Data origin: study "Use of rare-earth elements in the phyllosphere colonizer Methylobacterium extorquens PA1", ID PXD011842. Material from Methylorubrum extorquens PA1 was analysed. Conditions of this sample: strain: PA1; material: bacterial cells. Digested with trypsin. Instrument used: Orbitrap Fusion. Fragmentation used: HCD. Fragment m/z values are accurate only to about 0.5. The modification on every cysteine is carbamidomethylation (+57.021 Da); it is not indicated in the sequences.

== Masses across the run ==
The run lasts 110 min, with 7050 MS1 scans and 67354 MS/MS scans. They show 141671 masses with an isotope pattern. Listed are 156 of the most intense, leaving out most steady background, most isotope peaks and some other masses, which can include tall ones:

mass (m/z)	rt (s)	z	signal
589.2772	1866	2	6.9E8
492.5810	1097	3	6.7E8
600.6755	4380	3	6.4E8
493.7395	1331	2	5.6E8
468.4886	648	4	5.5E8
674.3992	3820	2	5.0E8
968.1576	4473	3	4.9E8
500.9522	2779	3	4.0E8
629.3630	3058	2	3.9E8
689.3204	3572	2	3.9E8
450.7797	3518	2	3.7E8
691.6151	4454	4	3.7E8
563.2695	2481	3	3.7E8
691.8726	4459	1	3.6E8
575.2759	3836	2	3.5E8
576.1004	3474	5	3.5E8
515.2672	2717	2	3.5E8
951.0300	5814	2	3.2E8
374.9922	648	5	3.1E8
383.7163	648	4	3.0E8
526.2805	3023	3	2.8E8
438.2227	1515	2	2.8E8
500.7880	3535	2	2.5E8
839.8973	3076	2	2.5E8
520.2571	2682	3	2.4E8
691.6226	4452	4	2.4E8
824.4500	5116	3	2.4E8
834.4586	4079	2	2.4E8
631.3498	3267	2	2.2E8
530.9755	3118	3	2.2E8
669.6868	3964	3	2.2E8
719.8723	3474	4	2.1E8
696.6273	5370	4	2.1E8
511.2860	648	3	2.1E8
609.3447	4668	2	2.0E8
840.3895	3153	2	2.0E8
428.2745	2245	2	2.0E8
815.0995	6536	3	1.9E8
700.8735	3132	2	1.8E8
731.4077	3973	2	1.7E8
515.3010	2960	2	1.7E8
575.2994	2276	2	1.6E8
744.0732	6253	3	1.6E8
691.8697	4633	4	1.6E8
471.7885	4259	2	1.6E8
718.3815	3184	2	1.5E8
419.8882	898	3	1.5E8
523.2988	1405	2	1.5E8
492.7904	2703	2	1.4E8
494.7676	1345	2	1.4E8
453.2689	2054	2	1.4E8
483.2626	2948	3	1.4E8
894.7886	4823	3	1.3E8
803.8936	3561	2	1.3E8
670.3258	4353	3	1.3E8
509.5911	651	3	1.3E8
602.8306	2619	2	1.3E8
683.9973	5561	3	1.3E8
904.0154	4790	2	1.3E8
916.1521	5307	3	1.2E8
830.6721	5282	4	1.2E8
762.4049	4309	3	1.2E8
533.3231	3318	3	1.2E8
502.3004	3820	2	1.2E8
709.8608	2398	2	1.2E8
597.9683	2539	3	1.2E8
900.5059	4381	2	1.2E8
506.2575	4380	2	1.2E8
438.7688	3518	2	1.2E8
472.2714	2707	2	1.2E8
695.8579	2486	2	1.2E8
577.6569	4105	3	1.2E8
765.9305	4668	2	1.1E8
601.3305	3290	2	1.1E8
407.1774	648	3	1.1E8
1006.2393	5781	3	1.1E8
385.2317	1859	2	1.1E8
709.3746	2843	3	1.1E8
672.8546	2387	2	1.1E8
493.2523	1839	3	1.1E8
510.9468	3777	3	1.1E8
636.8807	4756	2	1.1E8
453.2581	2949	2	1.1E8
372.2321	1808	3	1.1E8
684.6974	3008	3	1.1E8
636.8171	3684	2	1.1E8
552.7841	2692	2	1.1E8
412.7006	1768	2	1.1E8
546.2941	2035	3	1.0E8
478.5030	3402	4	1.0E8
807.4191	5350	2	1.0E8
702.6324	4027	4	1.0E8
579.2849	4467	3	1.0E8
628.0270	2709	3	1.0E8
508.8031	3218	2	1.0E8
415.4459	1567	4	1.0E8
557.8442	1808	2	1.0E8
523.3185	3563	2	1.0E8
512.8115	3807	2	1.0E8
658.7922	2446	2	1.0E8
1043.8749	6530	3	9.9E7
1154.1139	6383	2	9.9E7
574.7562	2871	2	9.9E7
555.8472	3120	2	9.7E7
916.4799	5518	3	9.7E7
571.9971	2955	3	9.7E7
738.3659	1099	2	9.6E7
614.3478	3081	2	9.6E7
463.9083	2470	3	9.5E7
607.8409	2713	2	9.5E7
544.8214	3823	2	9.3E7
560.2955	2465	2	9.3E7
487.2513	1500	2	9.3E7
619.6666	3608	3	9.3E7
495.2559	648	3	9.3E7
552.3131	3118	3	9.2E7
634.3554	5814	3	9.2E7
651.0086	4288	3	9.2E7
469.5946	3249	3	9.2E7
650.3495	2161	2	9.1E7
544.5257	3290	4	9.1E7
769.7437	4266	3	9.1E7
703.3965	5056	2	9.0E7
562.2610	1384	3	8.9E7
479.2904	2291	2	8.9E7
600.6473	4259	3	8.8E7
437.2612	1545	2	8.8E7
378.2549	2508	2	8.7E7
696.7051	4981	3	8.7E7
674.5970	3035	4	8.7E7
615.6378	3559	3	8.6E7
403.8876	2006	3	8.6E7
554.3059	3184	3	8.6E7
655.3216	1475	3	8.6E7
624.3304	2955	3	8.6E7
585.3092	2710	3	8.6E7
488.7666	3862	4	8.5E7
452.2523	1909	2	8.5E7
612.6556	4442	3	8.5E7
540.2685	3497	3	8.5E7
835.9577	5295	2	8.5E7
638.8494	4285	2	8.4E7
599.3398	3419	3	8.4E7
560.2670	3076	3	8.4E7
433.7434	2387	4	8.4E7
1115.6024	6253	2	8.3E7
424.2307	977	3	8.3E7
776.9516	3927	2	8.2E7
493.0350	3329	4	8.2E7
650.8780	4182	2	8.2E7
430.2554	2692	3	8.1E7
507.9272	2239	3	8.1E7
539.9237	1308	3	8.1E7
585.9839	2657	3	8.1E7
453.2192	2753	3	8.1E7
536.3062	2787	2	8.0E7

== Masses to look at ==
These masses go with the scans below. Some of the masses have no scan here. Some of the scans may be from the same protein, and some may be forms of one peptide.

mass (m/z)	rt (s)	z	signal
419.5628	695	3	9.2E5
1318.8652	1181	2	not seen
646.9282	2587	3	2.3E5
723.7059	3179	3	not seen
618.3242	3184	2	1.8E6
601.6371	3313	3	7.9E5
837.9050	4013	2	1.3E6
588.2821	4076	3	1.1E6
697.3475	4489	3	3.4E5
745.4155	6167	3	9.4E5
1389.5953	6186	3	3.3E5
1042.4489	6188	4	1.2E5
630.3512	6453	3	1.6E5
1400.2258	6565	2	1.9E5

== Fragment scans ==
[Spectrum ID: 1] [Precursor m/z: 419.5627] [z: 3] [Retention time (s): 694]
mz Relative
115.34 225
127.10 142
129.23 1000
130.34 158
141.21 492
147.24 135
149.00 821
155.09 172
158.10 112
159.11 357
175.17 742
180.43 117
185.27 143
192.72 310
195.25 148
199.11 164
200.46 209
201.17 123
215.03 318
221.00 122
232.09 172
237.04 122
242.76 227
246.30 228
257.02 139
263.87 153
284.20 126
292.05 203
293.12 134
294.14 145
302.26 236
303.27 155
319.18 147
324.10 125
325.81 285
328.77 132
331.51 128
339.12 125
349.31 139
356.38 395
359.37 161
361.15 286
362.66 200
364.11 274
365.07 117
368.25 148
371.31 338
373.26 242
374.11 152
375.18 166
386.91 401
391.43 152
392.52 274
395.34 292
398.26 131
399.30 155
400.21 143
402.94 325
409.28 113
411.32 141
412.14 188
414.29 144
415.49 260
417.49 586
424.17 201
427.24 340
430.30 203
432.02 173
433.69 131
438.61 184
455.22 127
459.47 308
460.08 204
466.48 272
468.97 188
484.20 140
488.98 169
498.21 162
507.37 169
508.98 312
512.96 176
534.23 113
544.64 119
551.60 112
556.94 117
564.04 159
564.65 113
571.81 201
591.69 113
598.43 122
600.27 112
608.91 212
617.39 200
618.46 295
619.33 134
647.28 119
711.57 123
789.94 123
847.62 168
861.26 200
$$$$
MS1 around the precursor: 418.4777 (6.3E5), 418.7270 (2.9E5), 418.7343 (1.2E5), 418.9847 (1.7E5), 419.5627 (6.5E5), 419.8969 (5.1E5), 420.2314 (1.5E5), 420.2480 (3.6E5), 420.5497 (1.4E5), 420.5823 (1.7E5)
ID: unidentified

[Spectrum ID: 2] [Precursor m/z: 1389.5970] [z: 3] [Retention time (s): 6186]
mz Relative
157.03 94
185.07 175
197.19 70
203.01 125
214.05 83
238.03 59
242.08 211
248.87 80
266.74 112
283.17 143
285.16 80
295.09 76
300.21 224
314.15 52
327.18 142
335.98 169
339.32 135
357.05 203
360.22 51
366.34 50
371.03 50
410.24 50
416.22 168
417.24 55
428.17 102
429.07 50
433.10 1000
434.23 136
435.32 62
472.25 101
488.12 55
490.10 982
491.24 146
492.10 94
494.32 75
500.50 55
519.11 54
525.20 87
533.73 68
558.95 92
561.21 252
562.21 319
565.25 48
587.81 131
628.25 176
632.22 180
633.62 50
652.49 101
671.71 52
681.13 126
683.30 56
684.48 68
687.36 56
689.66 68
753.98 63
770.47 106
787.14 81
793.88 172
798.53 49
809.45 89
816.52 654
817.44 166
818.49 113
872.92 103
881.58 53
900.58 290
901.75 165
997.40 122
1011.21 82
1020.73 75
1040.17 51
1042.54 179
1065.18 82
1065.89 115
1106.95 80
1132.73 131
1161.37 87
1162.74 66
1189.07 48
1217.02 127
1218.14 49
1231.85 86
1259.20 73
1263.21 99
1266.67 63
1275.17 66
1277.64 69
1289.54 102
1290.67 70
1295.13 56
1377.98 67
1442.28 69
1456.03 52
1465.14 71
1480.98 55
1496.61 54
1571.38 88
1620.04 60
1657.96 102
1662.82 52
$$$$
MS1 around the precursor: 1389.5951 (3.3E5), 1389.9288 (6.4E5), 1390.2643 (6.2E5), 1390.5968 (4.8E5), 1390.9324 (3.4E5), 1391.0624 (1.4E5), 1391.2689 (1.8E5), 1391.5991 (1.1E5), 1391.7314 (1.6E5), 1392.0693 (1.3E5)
ID: AMGRPDSANPYEAGSQESLDWLEGFTADEPEPSAAGPSDD (very likely)
Source protein: Uncharacterized protein (KEC54_25740, A0A2N9AJB1, Methylorubrum extorquens)
Fragment matches:
m/z 433.10: y4
m/z 490.10: y5
m/z 816.52: y9 or b16 2+
m/z 561.21: y6
m/z 242.08: b3-H2O
m/z 632.22: y7
m/z 1042.54: y11
m/z 628.25: b6
m/z 185.07: b2-H2O
m/z 335.98: y3
m/z 416.22: b4
m/z 491.24: y5 isotope
m/z 434.23: y4 isotope
m/z 203.01: b2
m/z 997.40: b10
m/z 1289.54: b12
m/z 472.25: y5-H2O
m/z 1290.67: b12 isotope
m/z 417.24: b4 isotope
m/z 881.58: b17 2+

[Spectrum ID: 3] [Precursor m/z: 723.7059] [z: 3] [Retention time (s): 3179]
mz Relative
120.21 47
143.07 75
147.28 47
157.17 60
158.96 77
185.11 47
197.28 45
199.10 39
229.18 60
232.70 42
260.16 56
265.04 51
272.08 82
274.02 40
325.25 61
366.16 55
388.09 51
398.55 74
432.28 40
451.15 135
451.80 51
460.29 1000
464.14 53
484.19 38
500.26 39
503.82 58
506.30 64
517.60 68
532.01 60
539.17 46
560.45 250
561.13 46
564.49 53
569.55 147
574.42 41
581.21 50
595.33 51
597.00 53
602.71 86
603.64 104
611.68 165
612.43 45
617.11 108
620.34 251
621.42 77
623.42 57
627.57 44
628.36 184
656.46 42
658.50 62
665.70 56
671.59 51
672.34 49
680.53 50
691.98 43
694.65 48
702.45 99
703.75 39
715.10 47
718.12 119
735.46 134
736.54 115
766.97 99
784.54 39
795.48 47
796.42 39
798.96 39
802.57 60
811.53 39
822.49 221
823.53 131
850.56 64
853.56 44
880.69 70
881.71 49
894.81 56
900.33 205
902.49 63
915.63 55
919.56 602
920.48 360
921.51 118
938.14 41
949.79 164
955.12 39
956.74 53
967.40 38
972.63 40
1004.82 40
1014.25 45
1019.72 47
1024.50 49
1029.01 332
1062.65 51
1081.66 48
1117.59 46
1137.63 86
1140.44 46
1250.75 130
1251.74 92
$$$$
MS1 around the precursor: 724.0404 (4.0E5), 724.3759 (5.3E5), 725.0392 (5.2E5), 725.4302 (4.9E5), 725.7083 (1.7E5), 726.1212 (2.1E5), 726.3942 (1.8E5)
ID: VGTVGNRPGELGLPSDGGPAYR (near certain)
Source protein: Uncharacterized protein (TK0001_2736, A0A2N9APT3, Methylorubrum extorquens)
Fragment matches:
m/z 460.29: y9 2+
m/z 919.56: y9
m/z 920.48: y9 isotope
m/z 620.34: y6
m/z 560.45: b12-H2O 2+
m/z 822.49: y8
m/z 569.55: b12 2+
m/z 735.46: y7
m/z 823.53: y8 isotope
m/z 1250.75: b13
m/z 617.11: b13-H2O 2+
m/z 1251.74: b13 isotope
m/z 1137.63: b12
m/z 621.42: y6 isotope
m/z 506.30: y4
m/z 902.49: y9-NH3
m/z 956.74: y19 2+
m/z 1062.65: b11-H2O

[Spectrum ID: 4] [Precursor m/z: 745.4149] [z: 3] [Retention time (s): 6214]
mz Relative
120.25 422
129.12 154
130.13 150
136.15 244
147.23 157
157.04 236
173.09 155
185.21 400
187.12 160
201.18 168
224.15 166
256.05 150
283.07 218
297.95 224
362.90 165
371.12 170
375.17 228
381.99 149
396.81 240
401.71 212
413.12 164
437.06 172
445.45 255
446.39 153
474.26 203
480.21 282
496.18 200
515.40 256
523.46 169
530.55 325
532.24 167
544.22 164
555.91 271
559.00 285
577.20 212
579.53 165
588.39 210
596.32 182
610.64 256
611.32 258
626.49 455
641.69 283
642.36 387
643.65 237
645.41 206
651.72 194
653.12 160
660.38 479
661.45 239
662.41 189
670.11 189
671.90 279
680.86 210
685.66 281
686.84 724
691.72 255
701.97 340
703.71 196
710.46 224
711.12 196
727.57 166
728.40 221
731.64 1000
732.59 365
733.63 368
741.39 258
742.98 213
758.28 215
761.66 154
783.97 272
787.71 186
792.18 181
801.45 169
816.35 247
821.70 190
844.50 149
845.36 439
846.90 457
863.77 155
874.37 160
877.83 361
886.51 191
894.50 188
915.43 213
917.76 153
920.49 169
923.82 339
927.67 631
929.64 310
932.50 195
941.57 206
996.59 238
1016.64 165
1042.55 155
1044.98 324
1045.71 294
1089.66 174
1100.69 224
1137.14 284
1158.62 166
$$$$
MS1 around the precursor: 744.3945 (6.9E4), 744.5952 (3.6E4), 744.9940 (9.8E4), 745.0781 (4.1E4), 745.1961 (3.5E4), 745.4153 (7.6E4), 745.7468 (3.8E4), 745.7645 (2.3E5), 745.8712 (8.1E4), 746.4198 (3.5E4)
ID: no reliable match

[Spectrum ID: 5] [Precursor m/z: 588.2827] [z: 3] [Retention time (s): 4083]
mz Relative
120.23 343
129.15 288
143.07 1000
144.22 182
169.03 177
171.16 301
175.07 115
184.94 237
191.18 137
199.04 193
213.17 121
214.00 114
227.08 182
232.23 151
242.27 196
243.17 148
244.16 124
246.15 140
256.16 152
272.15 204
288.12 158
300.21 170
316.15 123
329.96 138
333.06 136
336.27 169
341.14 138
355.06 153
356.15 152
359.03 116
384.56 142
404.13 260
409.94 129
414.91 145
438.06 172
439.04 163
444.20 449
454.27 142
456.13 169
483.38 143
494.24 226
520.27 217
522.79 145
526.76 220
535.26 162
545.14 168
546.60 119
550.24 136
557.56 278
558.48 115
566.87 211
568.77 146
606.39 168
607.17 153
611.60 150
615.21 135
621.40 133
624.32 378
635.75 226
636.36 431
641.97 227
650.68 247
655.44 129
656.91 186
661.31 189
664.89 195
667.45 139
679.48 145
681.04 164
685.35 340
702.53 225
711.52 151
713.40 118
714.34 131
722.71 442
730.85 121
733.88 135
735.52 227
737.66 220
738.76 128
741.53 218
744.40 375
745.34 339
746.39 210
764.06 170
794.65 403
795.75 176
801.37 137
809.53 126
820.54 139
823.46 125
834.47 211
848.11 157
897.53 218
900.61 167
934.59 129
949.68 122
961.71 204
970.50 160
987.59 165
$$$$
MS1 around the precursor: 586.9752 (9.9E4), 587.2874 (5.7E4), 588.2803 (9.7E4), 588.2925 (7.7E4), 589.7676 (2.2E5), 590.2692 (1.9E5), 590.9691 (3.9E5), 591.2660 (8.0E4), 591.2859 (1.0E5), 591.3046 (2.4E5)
ID: no confident match

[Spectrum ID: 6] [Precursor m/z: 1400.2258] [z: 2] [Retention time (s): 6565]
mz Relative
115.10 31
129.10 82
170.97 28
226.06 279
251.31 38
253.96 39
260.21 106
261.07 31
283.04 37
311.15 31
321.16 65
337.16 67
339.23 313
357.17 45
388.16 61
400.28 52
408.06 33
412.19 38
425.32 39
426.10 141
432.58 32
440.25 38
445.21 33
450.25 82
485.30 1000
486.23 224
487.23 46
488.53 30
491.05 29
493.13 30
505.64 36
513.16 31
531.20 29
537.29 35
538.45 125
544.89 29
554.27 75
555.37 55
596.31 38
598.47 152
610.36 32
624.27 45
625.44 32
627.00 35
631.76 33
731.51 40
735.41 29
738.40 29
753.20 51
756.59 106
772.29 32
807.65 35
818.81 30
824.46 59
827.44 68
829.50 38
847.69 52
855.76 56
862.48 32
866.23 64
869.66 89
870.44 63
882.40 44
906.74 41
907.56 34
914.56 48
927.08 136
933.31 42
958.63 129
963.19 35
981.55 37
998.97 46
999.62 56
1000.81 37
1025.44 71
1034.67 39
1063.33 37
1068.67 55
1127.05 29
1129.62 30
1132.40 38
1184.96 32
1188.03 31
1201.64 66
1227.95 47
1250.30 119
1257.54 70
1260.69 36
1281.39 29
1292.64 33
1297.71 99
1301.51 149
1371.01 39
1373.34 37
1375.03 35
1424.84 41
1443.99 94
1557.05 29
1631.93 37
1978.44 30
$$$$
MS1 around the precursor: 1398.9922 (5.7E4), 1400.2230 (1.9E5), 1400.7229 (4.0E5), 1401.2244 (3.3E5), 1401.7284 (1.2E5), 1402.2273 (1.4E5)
ID: AQPQLSQAMLTGMQQWMGTLLPQLK (near certain)
Source protein: DUF2059 domain-containing protein (KEC54_11435, A0A2N9ATA8, Methylorubrum extorquens)
Fragment matches:
m/z 485.30: y4
m/z 486.23: y4 isotope
m/z 598.47: y5
m/z 538.45: b5
m/z 260.21: y2
m/z 1297.71: y11-NH3
m/z 869.66: y8
m/z 129.10: y1-H2O
m/z 388.16: y3
m/z 824.46: b8
m/z 1068.67: b10
m/z 1424.84: y12-H2O
m/z 425.32: b4
m/z 735.41: b7-H2O

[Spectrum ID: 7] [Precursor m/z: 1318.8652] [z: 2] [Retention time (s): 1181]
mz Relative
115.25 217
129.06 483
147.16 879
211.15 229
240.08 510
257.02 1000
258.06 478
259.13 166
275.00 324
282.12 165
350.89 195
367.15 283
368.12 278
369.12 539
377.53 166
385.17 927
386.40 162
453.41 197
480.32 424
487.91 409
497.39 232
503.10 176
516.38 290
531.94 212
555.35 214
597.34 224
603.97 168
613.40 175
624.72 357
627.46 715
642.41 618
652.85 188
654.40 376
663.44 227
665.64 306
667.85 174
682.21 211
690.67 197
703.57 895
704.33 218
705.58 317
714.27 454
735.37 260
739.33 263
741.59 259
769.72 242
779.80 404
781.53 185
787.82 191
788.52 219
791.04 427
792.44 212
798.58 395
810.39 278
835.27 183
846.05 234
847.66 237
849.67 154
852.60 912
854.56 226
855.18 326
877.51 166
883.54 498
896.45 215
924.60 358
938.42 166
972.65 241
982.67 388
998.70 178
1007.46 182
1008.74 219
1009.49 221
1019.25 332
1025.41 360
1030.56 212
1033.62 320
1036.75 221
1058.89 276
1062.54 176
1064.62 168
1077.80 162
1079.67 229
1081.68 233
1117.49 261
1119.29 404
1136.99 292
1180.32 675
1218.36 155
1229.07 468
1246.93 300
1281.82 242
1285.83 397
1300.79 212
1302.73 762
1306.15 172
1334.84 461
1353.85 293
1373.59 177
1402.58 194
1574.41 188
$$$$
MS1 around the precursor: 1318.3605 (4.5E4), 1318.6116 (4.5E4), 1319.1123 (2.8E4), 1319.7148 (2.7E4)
ID: no peptide assigned

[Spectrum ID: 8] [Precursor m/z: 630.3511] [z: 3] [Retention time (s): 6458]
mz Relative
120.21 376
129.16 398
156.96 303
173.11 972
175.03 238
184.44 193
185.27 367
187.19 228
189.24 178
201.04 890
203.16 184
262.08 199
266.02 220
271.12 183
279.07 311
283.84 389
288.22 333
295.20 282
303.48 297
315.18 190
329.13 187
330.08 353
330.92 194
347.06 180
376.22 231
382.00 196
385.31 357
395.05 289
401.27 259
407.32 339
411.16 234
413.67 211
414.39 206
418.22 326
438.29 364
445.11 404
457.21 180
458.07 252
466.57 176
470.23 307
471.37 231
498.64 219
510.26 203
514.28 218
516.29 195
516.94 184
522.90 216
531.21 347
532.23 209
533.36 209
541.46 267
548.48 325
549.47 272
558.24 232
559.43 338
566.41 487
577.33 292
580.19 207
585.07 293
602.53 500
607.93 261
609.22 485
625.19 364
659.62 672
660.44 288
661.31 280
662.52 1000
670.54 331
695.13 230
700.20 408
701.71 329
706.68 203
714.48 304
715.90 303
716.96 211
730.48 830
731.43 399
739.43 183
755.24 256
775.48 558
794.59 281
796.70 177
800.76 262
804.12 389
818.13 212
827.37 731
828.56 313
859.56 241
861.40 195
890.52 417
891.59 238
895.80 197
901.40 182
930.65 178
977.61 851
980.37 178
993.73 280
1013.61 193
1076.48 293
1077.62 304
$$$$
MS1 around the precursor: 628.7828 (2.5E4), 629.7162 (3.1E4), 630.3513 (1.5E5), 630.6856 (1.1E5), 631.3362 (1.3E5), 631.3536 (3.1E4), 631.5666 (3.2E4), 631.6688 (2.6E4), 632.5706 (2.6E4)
ID: TVLAAEEVVSDINFLLR (near certain)
Source protein: DUF3016 domain-containing protein (TK0001_0907, A0A2N9AJI3, Methylorubrum extorquens)
Fragment matches:
m/z 662.52: y5
m/z 173.11: a2
m/z 977.61: y8
m/z 775.48: y6
m/z 890.52: y7
m/z 120.21: imm. F
m/z 438.29: b5-H2O
m/z 385.31: b4
m/z 407.32: b8 2+
m/z 288.22: y2
m/z 548.48: y4
m/z 714.48: b7
m/z 401.27: y3
m/z 175.03: y1
m/z 891.59: y7 isotope

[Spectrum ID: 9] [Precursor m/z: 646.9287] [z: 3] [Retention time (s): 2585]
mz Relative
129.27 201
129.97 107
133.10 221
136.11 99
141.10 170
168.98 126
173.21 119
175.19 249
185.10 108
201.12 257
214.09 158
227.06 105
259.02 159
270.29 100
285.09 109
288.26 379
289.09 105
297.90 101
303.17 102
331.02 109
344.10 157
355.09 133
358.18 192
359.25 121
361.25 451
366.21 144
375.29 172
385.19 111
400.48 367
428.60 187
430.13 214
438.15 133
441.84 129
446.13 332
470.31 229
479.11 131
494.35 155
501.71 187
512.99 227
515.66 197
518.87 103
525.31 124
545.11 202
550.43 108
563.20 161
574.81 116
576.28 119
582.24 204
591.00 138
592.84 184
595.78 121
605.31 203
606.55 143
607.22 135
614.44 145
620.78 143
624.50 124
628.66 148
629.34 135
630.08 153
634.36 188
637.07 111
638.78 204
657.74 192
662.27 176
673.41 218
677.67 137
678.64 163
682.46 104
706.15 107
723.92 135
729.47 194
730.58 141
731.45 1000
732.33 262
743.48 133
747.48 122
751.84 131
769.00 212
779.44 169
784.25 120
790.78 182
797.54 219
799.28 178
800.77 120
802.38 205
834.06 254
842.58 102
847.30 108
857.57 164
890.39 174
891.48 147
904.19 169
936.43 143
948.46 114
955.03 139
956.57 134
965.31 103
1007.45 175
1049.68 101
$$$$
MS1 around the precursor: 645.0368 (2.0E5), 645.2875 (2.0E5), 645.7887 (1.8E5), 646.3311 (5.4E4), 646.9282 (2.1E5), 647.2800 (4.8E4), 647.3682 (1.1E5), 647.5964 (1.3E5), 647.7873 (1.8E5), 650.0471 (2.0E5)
ID: HEWGYGCGTCPACDLR (near certain)
Source protein: 7-cyano-7-deazaguanine synthase (queC, A9W222, Methylorubrum extorquens)
Fragment matches:
m/z 731.45: y6
m/z 288.26: y2
m/z 446.13: b7 2+ or y7 2+
m/z 732.33: y6 isotope
m/z 175.19: y1
m/z 673.41: b5
m/z 769.00: b13 2+
m/z 634.36: y5
m/z 890.39: b7
m/z 563.20: y4
m/z 136.11: imm. Y

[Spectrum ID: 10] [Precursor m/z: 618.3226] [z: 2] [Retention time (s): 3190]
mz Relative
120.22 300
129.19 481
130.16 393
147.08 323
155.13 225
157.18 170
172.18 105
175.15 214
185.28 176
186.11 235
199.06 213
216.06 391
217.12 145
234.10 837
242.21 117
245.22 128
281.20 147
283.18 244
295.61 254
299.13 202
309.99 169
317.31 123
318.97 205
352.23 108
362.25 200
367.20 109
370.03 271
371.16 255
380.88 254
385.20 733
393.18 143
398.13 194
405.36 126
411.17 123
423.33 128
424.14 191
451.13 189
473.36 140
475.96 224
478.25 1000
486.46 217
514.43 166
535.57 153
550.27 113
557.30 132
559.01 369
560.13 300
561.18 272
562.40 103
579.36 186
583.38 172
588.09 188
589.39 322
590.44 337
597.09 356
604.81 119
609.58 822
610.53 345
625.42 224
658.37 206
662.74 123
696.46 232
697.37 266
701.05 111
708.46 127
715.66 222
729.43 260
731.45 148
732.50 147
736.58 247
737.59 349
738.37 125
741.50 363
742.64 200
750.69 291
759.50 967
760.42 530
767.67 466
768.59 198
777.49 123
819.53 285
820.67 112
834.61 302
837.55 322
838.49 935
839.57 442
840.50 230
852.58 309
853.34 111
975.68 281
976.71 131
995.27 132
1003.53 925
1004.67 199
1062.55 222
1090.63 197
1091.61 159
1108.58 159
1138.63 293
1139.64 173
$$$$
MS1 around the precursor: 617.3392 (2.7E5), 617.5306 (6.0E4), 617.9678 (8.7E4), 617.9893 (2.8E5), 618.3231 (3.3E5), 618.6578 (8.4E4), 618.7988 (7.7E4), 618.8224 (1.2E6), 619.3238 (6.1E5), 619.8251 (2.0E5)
ID: not identified

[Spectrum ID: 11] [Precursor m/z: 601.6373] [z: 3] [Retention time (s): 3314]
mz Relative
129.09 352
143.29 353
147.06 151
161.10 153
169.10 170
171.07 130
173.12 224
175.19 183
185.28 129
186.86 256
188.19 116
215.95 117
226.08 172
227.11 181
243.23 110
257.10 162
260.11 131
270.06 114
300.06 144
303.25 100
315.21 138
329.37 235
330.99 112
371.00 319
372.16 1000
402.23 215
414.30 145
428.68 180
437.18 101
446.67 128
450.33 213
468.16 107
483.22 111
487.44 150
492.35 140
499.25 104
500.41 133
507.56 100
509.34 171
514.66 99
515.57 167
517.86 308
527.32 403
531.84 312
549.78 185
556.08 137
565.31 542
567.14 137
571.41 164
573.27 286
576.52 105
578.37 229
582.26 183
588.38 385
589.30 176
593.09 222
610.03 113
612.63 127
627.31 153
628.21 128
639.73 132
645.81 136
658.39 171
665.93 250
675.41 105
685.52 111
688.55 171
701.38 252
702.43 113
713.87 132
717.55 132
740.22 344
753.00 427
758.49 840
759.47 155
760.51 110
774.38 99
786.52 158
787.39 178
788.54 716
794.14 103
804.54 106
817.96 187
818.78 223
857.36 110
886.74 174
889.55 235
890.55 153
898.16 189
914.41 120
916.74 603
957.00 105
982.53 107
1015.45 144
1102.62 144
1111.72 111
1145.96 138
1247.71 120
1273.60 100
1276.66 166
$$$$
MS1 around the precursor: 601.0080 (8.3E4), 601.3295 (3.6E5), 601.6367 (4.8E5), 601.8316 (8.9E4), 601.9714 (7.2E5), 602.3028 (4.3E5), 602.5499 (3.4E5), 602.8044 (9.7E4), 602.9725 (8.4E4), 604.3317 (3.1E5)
ID: APMAGVMQQMGLTDPKK (near certain)
Source protein: DUF2059 domain-containing protein (KEC54_11435, A0A2N9ATA8, Methylorubrum extorquens)
Fragment matches:
m/z 372.16: y3
m/z 758.49: y7
m/z 527.32: b6
m/z 588.38: y5
m/z 129.09: y1-H2O
m/z 573.27: y10 2+
m/z 186.86: y3 2+
m/z 701.38: y6
m/z 889.55: y8
m/z 817.96: y15 2+
m/z 589.30: y5 isotope
m/z 688.55: y12 2+
m/z 658.39: b7
m/z 509.34: y9 2+ or b6-H2O
m/z 169.10: b2
m/z 1276.66: y11
m/z 759.47: y7 isotope
m/z 890.55: y8 isotope
m/z 147.06: y1
m/z 487.44: y4
m/z 1102.62: b11
m/z 914.41: b9
m/z 702.43: y6 isotope

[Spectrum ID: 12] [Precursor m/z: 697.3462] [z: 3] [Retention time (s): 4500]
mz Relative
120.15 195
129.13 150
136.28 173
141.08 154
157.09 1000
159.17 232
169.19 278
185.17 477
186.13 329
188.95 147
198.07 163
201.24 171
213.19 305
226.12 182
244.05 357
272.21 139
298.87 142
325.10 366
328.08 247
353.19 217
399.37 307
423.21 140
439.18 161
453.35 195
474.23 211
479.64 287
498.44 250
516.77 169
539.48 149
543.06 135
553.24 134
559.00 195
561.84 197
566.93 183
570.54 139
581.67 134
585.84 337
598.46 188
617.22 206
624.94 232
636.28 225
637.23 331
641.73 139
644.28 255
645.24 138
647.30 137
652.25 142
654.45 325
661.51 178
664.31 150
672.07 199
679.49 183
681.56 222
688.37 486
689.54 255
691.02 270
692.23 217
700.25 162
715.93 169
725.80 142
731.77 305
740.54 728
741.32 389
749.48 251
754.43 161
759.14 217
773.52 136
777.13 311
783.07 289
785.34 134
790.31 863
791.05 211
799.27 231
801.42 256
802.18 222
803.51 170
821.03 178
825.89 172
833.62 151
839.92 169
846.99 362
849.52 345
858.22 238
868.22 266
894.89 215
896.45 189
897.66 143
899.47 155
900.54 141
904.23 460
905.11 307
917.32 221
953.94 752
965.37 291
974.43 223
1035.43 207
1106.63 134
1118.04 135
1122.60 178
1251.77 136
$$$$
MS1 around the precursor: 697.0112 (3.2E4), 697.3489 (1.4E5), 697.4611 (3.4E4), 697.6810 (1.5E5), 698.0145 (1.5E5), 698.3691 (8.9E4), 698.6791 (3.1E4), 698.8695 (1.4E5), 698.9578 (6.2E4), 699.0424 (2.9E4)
ID: ALVDLVVEESHTCYLGER (near certain)
Source protein: 7-cyano-7-deazaguanine synthase (queC, A9W222, Methylorubrum extorquens)
Fragment matches:
m/z 157.09: a2 or y1-H2O
m/z 790.31: y13 2+
m/z 953.94: y16 2+
m/z 740.54: y12 2+
m/z 185.17: b2
m/z 904.23: y15 2+
m/z 637.23: y5
m/z 399.37: b4 or y6 2+
m/z 691.02: y11 2+
m/z 474.23: y4
m/z 1035.43: y8
m/z 561.84: y9 2+
m/z 1122.60: y9
m/z 136.28: imm. Y
m/z 647.30: b12 2+
m/z 1251.77: y10

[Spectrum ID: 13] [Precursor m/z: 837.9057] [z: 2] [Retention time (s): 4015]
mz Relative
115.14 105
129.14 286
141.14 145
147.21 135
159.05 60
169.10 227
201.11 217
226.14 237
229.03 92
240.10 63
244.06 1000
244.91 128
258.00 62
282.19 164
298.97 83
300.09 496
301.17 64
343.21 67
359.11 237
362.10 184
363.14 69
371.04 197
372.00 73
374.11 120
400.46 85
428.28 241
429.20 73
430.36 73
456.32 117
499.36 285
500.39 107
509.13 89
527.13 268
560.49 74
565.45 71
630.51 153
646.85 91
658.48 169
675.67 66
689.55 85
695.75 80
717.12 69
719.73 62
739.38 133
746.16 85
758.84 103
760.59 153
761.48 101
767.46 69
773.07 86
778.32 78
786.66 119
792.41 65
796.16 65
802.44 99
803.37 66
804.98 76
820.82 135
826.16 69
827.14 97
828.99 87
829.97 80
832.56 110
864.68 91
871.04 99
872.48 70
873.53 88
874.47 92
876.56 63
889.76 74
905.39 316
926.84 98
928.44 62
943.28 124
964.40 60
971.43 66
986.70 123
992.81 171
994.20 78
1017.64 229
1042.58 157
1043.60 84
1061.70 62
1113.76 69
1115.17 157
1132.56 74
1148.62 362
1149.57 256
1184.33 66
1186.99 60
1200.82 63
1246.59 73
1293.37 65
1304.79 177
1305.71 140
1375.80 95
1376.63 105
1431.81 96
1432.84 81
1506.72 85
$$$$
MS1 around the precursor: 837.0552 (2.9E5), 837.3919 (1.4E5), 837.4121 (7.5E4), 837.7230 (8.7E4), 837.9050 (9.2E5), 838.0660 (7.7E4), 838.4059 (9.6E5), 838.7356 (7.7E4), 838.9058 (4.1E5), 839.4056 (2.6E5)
Against scan 11, the neutral mass is about 128.09 Da lighter. Shared peaks include that scan's b2, b6, b7 and y1. Moved by the same mass: that scan's y3 to 244.06 (y2 here), y4 to 359.11 (y3 here), y7 to 630.51 (y6 here), y11 to 1148.62 (y10 here).
ID: APMAGVMQQMGLTDPK (near certain)
Source protein: DUF2059 domain-containing protein (KEC54_11435, A0A2N9ATA8, Methylorubrum extorquens)
Fragment matches:
m/z 244.06: y2
m/z 300.09: b3
m/z 1148.62: y10
m/z 129.14: y1-H2O
m/z 499.36: a6
m/z 527.13: b6
m/z 1149.57: y10 isotope
m/z 428.28: b5
m/z 359.11: y3
m/z 226.14: y2-H2O
m/z 1017.64: y9
m/z 169.10: b2
m/z 371.04: b4
m/z 1304.79: y12
m/z 658.48: b7
m/z 282.19: b3-H2O
m/z 630.51: y6
m/z 141.14: a2
m/z 1305.71: y12 isotope
m/z 147.21: y1
m/z 802.44: y15 2+
m/z 1431.81: b14
m/z 1375.80: y13
m/z 509.13: b6-H2O or y9 2+
m/z 828.99: prec-H2O 2+
m/z 1506.72: y14
m/z 1432.84: b14 isotope
m/z 429.20: b5 isotope
m/z 872.48: y8-NH3
m/z 343.21: a4

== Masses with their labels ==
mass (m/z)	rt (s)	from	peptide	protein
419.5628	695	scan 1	no label	-
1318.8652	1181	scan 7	no label	-
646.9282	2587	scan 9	HEWGYGCGTCPACDLR	queC
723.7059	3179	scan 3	VGTVGNRPGELGLPSDGGPAYR	Uncharacterized protein (A0A2N9APT3)
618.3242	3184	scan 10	no label	-
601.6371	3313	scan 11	APMAGVMQQMGLTDPKK	DUF2059 domain-containing protein (A0A2N9ATA8)
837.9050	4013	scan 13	APMAGVMQQMGLTDPK	DUF2059 domain-containing protein (A0A2N9ATA8)
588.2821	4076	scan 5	no label	-
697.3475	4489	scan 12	ALVDLVVEESHTCYLGER	queC
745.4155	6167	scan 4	no label	-
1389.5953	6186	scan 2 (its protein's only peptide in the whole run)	AMGRPDSANPYEAGSQESLDWLEGFTADEPEPSAAGPSDD	Uncharacterized protein (A0A2N9AJB1) (rests on one peptide)
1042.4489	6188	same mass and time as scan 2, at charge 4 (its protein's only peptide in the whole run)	AMGRPDSANPYEAGSQESLDWLEGFTADEPEPSAAGPSDD	Uncharacterized protein (A0A2N9AJB1) (rests on one peptide)
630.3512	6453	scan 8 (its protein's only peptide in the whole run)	TVLAAEEVVSDINFLLR	DUF3016 domain-containing protein (A0A2N9AJI3) (rests on one peptide)
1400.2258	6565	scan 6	AQPQLSQAMLTGMQQWMGTLLPQLK	DUF2059 domain-containing protein (A0A2N9ATA8)

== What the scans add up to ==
- Scans 6, 11 and 13: 3 peptides of DUF2059 domain-containing protein (KEC54_11435, A0A2N9ATA8, Methylorubrum extorquens). These scans cover residues 70-86 and 141-165 of its 184 residues.
- Scans 9 and 12: 2 peptides of 7-cyano-7-deazaguanine synthase (queC, A9W222, Methylorubrum extorquens). These scans cover residues 194-211 and 215-230 of its 243 residues.